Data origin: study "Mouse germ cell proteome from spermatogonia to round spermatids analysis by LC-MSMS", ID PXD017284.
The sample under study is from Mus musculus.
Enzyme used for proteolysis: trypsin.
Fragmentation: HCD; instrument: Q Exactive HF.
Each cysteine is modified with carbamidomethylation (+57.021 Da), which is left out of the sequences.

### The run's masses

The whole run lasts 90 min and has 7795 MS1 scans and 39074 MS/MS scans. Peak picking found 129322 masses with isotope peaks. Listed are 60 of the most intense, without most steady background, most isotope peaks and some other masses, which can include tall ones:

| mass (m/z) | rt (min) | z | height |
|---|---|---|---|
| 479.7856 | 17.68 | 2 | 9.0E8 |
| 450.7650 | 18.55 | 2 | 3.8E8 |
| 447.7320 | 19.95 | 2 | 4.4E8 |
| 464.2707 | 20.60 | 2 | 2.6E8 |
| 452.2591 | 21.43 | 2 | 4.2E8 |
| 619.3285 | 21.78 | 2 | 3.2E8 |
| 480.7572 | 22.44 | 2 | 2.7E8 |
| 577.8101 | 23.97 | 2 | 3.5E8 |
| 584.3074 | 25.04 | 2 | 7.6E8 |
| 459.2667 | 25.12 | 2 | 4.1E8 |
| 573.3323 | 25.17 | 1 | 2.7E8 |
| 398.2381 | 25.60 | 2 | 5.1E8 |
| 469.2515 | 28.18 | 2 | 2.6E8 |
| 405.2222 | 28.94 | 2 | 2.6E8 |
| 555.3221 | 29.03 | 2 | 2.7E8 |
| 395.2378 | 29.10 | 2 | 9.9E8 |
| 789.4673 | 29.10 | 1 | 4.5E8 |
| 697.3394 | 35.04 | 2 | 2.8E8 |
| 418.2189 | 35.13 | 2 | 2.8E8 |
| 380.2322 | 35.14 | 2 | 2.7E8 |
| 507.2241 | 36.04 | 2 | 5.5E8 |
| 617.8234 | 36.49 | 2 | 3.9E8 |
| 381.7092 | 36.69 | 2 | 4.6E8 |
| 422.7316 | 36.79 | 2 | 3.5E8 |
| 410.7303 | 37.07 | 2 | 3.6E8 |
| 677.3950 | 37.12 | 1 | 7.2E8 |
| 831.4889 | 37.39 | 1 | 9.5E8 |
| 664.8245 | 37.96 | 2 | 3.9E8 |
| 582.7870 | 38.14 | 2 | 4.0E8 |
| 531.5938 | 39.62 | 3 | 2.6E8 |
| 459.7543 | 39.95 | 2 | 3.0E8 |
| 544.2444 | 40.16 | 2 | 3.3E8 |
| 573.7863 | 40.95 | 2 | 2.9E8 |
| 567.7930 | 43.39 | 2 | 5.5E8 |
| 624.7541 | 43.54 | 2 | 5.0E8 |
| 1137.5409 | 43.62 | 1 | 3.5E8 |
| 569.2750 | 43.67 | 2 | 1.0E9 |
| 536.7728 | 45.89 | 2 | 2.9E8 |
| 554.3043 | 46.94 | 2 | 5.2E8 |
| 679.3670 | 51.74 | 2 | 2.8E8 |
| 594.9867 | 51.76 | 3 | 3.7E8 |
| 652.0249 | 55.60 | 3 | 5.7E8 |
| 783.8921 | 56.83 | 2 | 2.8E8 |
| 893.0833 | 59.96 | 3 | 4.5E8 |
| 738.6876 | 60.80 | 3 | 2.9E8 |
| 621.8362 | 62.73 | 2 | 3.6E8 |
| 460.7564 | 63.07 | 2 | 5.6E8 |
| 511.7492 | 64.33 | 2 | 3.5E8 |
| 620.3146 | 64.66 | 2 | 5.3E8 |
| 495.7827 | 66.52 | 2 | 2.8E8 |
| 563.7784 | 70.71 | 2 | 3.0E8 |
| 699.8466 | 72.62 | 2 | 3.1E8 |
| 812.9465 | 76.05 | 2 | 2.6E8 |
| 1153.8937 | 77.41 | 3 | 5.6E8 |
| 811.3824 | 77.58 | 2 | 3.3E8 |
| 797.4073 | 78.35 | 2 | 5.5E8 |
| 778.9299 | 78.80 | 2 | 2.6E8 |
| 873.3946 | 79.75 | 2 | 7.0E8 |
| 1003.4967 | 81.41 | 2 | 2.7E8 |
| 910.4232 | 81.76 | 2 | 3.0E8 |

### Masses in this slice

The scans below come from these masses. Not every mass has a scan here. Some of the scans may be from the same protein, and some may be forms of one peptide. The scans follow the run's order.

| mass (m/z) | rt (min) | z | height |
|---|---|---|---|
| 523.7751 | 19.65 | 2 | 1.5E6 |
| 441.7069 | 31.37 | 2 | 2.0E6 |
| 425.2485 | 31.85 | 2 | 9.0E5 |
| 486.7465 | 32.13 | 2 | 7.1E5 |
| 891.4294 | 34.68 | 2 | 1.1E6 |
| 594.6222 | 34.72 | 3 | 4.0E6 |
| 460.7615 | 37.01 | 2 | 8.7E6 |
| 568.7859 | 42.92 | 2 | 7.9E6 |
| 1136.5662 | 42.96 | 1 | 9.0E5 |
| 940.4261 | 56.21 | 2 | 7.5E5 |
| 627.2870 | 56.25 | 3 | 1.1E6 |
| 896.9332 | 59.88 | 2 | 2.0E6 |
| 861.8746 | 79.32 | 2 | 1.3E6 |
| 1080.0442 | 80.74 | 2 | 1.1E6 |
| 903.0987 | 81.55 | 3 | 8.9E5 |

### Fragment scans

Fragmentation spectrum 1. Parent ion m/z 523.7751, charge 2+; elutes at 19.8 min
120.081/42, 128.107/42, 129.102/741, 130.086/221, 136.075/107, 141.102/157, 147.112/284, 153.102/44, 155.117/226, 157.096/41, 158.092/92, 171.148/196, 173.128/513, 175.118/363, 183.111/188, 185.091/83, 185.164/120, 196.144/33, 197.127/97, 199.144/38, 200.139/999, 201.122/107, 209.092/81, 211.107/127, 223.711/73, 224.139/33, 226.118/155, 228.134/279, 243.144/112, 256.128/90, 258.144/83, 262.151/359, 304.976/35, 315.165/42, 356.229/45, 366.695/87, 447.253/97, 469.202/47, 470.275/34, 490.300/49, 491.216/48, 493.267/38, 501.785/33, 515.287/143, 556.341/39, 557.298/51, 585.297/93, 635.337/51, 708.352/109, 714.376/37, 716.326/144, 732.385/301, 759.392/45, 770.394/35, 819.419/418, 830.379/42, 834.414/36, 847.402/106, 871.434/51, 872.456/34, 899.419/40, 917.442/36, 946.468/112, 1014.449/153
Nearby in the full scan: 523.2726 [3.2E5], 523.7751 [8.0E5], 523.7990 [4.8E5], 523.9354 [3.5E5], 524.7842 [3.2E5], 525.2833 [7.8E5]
Peptide: NISPSTNSVK, confident
Peak labels: 200.139 is a2; 129.102 is y1-H2O; 819.419 is y8; 732.385 is y7; 147.112 is y1; 228.134 is b2; 130.086 is y1-NH3; 211.107 is b2-NH3; 447.253 is y4; 366.695 is y7^2; 635.337 is y6; 315.165 is b3; 714.376 is y7-H2O

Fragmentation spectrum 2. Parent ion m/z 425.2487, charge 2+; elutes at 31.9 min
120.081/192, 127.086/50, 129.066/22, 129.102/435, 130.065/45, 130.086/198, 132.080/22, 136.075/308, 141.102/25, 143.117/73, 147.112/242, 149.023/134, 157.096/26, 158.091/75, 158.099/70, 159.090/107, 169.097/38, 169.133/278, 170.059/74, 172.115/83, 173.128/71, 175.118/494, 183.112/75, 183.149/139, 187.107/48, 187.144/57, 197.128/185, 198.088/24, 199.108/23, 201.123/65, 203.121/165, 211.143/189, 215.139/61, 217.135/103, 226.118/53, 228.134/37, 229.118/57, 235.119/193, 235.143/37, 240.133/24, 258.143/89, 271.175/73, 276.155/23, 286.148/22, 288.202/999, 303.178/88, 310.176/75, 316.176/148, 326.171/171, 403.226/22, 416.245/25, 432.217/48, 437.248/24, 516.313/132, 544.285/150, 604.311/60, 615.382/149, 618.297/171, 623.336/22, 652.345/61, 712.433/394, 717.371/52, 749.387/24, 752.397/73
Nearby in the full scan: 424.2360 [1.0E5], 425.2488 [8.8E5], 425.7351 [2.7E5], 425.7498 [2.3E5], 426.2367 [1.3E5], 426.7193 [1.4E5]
Peptide: HPVLDLR, confident
Peak labels: 288.202 is y2; 175.118 is y1; 712.433 is y6; 235.119 is b2; 544.285 is b5-H2O; 615.382 is y5; 316.176 is b3-H2O; 516.313 is y4; 158.091 is y1-NH3; 271.175 is y2-NH3; 416.245 is prec-H2O^2; 403.226 is y3

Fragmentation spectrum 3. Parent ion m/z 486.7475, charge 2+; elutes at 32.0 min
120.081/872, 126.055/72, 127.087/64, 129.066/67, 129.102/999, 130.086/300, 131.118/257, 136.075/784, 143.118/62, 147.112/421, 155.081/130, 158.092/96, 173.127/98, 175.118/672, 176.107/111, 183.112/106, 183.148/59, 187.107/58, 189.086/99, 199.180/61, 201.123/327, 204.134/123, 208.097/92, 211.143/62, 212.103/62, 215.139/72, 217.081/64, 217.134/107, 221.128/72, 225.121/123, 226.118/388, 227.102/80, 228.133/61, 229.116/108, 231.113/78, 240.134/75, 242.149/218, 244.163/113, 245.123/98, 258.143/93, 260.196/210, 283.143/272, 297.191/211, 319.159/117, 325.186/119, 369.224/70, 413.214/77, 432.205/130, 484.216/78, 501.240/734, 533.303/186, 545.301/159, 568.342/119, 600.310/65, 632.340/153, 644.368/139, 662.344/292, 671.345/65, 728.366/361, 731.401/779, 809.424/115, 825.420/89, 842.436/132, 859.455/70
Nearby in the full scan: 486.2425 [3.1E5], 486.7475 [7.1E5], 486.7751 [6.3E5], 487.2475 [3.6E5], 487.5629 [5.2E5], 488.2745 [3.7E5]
Peptide: FPGAVPGGDR, confident
Peak labels: 120.081 is immonium F; 501.240 is y5; 175.118 is y1; 226.118 is PGA internal; 728.366 is y8; 325.186 is PGAV internal; 217.134 is a2; 158.092 is y1-NH3; 825.420 is y9; 484.216 is y5-NH3; 413.214 is y9^2; 600.310 is y6; 671.345 is y7; 212.103 is PGG internal; 228.133 is GAV internal

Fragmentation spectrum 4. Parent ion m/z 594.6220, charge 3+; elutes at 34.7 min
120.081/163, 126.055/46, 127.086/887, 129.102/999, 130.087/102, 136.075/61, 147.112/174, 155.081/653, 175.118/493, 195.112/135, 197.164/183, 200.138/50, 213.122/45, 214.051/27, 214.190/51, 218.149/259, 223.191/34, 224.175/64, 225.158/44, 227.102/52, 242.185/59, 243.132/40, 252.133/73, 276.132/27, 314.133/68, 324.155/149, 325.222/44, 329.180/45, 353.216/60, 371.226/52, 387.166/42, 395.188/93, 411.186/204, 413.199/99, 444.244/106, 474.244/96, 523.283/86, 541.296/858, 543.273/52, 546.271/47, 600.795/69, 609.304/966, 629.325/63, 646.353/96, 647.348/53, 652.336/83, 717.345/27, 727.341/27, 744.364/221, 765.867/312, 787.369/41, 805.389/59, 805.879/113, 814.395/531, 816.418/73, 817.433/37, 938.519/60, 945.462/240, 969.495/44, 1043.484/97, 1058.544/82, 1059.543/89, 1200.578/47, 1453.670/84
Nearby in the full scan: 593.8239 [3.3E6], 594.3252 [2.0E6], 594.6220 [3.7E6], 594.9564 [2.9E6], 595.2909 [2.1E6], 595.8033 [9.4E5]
Peptide: GPPPTDPYGRPPPYDR, fairly confident
Peak labels: 609.304 is y10^2; 127.086 is a2; 155.081 is b2; 814.395 is y14^2; 175.118 is y1; 765.867 is y13^2; 744.364 is y6; 411.186 is PPTD internal; 195.112 is PP internal; 805.879 is y14-NH3^2; 474.244 is PYGR internal; 252.133 is b3; 600.795 is y10-NH3^2; 314.133 is PTD internal; 136.075 is immonium Y; 805.389 is y14-H2O^2; 1200.578 is y10-NH3; 717.345 is y12^2; 727.341 is y6-NH3
Looks chimeric with: KIEFQPPEAK [z=2] - 147.112 is y1; 218.149 is y2; 242.185 is b2; 371.226 is b3; 444.244 is y4; 541.296 is y5; 646.353 is b5; 816.418 is y7; 945.462 is y8; 969.495 is b8; 1058.544 is y9

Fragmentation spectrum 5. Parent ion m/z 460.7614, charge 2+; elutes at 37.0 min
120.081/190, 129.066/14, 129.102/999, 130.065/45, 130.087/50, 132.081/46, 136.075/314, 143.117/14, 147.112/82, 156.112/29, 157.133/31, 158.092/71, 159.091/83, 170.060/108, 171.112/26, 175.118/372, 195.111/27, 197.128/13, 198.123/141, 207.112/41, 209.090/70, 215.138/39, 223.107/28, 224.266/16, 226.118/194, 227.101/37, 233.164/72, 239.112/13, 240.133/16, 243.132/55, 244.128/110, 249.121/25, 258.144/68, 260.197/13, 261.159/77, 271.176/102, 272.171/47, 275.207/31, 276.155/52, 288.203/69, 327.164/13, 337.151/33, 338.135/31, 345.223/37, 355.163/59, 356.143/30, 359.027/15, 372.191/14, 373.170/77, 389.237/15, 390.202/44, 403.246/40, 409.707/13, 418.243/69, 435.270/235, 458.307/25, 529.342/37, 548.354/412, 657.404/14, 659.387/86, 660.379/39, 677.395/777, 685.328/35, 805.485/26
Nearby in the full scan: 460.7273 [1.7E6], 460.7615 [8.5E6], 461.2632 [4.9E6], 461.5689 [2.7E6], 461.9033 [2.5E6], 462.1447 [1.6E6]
Peptide: unidentified

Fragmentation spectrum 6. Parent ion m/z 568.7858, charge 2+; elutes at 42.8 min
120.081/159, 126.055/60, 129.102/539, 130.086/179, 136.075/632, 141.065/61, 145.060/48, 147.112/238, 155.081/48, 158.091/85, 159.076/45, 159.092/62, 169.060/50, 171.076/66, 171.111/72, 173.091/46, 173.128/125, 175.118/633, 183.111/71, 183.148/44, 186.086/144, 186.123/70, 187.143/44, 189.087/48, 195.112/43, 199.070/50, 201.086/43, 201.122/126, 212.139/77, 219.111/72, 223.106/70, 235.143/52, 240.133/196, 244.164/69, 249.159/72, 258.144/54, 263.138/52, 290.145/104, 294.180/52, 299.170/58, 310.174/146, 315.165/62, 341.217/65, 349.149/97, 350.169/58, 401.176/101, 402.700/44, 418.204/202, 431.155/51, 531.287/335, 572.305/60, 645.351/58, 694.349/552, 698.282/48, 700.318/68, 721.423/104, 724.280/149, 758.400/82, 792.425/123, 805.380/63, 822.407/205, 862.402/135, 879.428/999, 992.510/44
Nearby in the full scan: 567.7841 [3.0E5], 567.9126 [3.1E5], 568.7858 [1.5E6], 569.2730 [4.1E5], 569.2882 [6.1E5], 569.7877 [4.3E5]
Peptide: GSIGQYIQDR, confident
Peak labels: 879.428 is y7; 175.118 is y1; 136.075 is immonium Y; 694.349 is y5; 531.287 is y4; 822.407 is y6; 418.204 is y3; 240.133 is b3-H2O; 186.086 is GQ internal; 862.402 is y7-NH3; 201.122 is SI internal; 173.128 is SI-CO internal; 290.145 is y2; 401.176 is y3-NH3; 349.149 is GQY internal; 158.091 is y1-NH3; 171.111 is IG internal; 183.111 is SI-H2O internal; 805.380 is y6-NH3; 315.165 is b4; 299.170 is IGQ internal; 258.144 is b3; 145.060 is b2; 992.510 is y8; 402.700 is y6-H2O^2

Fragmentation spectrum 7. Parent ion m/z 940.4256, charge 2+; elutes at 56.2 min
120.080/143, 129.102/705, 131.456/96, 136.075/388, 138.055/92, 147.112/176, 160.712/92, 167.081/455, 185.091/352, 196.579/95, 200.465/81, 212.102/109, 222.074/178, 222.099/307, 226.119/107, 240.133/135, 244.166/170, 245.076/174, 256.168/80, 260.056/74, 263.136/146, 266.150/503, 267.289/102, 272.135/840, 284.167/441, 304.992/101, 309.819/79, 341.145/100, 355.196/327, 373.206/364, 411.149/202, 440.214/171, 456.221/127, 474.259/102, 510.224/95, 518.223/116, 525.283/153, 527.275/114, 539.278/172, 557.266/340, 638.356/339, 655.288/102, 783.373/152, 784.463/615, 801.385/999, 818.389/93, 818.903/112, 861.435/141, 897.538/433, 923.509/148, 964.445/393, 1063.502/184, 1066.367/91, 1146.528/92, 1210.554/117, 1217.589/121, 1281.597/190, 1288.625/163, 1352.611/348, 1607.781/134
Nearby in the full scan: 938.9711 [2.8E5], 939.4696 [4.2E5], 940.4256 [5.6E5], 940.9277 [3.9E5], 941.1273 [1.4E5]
Peptide: DEPSVAAM[+15.9949]VYPFTGDHK, confident
Peak labels: 801.385 is y7; 129.102 is y1-H2O; 284.167 is y2; 964.445 is y8; 136.075 is immonium Y; 1352.611 is y12; 557.266 is y5; 355.196 is PSVA internal; 411.149 is b4-H2O; 1281.597 is y11; 1063.502 is y9; 147.112 is y1; 245.076 is b2; 1288.625 is y12-CH4SO; 783.373 is y7-H2O; 120.080 is immonium F; 456.221 is y4; 1217.589 is y11-CH4SO; 1210.554 is y10; 518.223 is PFTGD internal; 510.224 is b5-H2O; 818.389 is y15^2

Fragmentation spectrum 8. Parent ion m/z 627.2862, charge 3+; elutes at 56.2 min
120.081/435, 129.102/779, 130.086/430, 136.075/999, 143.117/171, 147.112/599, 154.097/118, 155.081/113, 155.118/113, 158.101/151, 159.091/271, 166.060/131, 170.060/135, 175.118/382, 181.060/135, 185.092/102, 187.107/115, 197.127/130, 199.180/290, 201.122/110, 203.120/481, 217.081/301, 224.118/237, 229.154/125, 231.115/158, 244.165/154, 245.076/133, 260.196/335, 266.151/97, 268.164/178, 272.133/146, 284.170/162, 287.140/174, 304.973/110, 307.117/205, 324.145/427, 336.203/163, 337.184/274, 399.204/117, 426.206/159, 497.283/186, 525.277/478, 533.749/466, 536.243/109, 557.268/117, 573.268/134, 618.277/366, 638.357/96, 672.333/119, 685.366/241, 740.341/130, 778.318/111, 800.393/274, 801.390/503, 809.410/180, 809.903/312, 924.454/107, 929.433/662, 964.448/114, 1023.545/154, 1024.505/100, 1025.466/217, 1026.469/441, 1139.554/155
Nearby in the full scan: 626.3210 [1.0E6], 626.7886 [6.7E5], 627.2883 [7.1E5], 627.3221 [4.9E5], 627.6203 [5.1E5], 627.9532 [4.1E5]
Same neutral mass as scan 7, in a different charge state and at about the same time. Shared peaks include that scan's b2, y1, y2, y5, y7 and y8.
Peptide: DEPSVAAM[+15.9949]VYPFTGDHK, fairly confident
Peak labels: 136.075 is immonium Y; 129.102 is y1-H2O; 147.112 is y1; 801.390 is y7; 120.081 is immonium F; 130.086 is y1-NH3; 217.081 is a2; 284.170 is y2; 573.268 is PSVAAM[+15.9949] internal; 245.076 is b2; 399.204 is y3; 557.268 is y5; 964.448 is y8

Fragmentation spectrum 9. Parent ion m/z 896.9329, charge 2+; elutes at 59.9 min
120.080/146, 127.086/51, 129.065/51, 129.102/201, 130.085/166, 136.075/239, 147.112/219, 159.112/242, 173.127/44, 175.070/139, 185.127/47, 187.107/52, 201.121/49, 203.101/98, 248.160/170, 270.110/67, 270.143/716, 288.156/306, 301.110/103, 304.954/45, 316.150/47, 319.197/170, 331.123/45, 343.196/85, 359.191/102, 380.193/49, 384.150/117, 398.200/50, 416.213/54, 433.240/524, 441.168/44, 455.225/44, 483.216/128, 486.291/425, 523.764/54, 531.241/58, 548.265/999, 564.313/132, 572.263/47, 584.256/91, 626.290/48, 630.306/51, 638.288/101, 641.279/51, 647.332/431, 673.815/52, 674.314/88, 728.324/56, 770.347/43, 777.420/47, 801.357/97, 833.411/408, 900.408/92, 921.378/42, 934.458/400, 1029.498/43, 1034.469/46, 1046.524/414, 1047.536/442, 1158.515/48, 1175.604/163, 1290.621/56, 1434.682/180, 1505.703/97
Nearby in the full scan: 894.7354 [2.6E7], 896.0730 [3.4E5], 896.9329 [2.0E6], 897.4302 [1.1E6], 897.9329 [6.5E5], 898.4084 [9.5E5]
Peptide: SSLAGSDGALTWVN[+0.9840]NATK, fairly confident; else SSLAGSDGALTWVNN[+0.9840]ATK, doubtful
Peak labels (first sequence): 548.265 is y5; 270.143 is b3-H2O; 433.240 is y4; 1047.536 is y9; 647.332 is y6; 833.411 is y7; 934.458 is y8; 288.156 is b3; 147.112 is y1; 129.102 is y1-H2O; 1434.682 is y14; 319.197 is y3; 248.160 is y2; 130.085 is y1-NH3; 1175.604 is y11; 175.070 is b2; 301.110 is N[+0.9840]NA internal; 359.191 is b4; 1505.703 is y15; 343.196 is GALT internal; 531.241 is y5-NH3; 1290.621 is y12; 728.324 is b9-H2O; 416.213 is b5; 129.065 is AG internal; 630.306 is y6-NH3; 398.200 is b5-H2O; 201.121 is SL internal; 185.127 is LA internal; 331.123 is AGSD internal; 173.127 is SL-CO internal

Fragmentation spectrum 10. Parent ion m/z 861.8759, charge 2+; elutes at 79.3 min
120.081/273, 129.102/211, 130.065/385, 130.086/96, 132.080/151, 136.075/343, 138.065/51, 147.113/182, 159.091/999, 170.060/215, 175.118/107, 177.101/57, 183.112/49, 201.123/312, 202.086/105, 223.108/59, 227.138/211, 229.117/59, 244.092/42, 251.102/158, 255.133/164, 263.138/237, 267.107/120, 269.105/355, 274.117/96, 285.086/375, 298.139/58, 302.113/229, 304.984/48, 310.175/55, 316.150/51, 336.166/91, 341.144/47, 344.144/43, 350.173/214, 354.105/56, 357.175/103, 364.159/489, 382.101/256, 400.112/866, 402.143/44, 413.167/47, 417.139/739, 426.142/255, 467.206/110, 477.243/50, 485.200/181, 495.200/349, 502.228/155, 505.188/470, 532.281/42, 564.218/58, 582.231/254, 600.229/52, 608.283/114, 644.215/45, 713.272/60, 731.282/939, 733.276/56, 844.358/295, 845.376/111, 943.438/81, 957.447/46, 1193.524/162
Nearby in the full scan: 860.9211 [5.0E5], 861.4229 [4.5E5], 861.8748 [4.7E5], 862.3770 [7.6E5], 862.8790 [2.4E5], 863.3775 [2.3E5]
Peptide: WDDISYVLPEHMSM, confident
Peak labels: 159.091 is immonium W; 731.282 is y6; 417.139 is b3; 364.159 is PEH internal; 505.188 is y4; 495.200 is PEHM internal; 136.075 is immonium Y; 844.358 is y7; 582.231 is PEHMS internal; 302.113 is b2; 350.173 is SYV internal; 1193.524 is y10; 274.117 is a2; 943.438 is y8; 713.272 is y6-H2O; 298.139 is DIS-H2O internal; 316.150 is DIS internal; 477.243 is LPEH internal; 344.144 is DDI internal

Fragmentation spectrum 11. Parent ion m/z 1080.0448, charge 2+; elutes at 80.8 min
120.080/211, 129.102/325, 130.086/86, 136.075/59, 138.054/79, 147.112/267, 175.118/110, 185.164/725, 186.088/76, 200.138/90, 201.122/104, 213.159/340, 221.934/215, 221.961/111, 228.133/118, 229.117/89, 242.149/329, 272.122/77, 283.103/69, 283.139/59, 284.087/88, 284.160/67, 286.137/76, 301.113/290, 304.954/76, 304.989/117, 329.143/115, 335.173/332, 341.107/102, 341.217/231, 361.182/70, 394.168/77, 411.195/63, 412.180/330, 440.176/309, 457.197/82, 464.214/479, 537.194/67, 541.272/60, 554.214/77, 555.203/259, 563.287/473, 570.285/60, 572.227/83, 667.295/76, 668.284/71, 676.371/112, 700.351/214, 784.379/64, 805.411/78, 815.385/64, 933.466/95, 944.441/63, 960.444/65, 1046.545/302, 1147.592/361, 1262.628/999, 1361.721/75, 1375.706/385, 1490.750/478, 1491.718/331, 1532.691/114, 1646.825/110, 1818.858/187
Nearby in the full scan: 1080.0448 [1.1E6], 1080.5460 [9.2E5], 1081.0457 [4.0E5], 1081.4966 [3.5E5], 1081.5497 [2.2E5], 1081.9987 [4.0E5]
Peptide: VIQGDGVDIN[+0.9840]TLQEIVEGMK, confident
Peak labels: 1262.628 is y11; 185.164 is a2; 464.214 is y4; 563.287 is y5; 1375.706 is y12; 1147.592 is y10; 213.159 is b2; 335.173 is y3; 242.149 is IQ internal; 129.102 is y1-H2O; 1046.545 is y9; 301.113 is QGD internal; 147.112 is y1; 341.217 is b3; 1818.858 is y17; 329.143 is GDGV internal; 676.371 is y6; 1646.825 is y15; 201.122 is DI-CO internal; 933.466 is y8; 229.117 is DI internal; 130.086 is y1-NH3; 805.411 is y7; 272.122 is DGV internal; 286.137 is VEG internal; 186.088 is QG internal; 784.379 is b8; 570.285 is b6

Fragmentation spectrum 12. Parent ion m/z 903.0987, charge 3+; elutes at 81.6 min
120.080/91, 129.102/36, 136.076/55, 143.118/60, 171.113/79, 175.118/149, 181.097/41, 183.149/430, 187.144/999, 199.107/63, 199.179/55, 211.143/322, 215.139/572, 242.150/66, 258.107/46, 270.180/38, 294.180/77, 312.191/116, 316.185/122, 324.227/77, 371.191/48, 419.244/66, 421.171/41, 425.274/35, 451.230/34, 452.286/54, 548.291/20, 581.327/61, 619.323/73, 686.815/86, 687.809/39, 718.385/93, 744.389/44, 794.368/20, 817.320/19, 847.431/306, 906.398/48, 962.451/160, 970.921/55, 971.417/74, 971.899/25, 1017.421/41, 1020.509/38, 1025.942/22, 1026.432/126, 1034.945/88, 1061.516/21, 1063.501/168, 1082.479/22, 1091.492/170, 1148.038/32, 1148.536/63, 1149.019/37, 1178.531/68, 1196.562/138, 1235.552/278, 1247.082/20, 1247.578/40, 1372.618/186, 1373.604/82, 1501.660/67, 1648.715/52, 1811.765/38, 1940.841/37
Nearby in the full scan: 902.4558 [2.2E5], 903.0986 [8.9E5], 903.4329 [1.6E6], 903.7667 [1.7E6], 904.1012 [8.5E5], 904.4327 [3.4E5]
Peptide: TLTPIIQEYFEHGDTN[+0.9840]EVAEMLR, confident
Peak labels: 187.144 is a2; 215.139 is b2; 183.149 is PI-CO internal; 211.143 is PI internal; 847.431 is y7; 1235.552 is y11; 1372.618 is y12; 1091.492 is y18^2; 1063.501 is y9; 962.451 is y8; 175.118 is y1; 1196.562 is y20^2; 1026.432 is y17-NH3^2; 316.185 is b3; 312.191 is LTP internal; 718.385 is y6; 120.080 is immonium F; 1034.945 is y17^2; 686.815 is y12^2; 171.113 is VA internal; 324.227 is PII internal; 294.180 is LTP-H2O internal; 971.417 is y16^2 M+1; 619.323 is y5; 1178.531 is y10; 1501.660 is y13; 419.244 is y3; 242.150 is IQ internal; 1148.536 is y19^2 M+1; 199.107 is TP internal; 581.327 is PIIQE internal; 143.118 is VA-CO internal; 970.921 is y16^2; 136.076 is immonium Y; 452.286 is PIIQ internal; 1648.715 is y14; 906.398 is y15^2; 371.191 is IQE internal; 258.107 is QE internal; 744.389 is PIIQEY internal; 421.171 is QEY internal; 181.097 is TP-H2O internal; 1247.578 is y21^2 M+1; 1811.765 is y15; 1940.841 is y16; 425.274 is LTPI internal; 1148.038 is y19^2; 1025.942 is y17-H2O^2; 1082.479 is y18-H2O^2; 548.291 is y4; 1247.082 is y21^2

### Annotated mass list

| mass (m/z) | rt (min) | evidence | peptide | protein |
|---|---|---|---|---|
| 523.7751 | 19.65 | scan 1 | NISPSTNSVK | Gpbp1 |
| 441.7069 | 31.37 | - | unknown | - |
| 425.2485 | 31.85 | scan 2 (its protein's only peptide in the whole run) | HPVLDLR | Lipt2 (or a close relative) (rests on one peptide) |
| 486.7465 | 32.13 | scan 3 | FPGAVPGGDR | Cpsf6 |
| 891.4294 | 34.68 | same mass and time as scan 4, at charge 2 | GPPPTDPYGRPPPYDR | Cpsf6 |
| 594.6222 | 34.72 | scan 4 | GPPPTDPYGRPPPYDR | Cpsf6 |
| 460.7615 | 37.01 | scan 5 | unknown | - |
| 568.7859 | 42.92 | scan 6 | GSIGQYIQDR | Cyld |
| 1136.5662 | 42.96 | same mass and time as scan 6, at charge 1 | GSIGQYIQDR | Cyld |
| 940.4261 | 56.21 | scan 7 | DEPSVAAM[+15.9949]VYPFTGDHK | Acly |
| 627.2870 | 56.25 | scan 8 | DEPSVAAM[+15.9949]VYPFTGDHK | Acly |
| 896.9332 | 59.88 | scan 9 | SSLAGSDGALTWVN[+0.9840]NATK (site uncertain) | Top2b |
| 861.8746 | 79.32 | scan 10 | WDDISYVLPEHMSM | Acly |
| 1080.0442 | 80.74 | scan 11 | VIQGDGVDIN[+0.9840]TLQEIVEGMK | Nampt |
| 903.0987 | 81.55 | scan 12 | TLTPIIQEYFEHGDTN[+0.9840]EVAEMLR | Pdcd4 |

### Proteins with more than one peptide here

- Scans 3 and 4: 2 peptides of Cleavage and polyadenylation specificity factor subunit 6 (Cpsf6, Q6NVF9). These scans cover residues 207-216 and 377-392 of its 551 residues.
- Scans 7, 8 and 10: 2 peptides of ATP-citrate synthase (Acly, Q91V92). These scans cover residues 512-528 and 1078-1091 of its 1091 residues.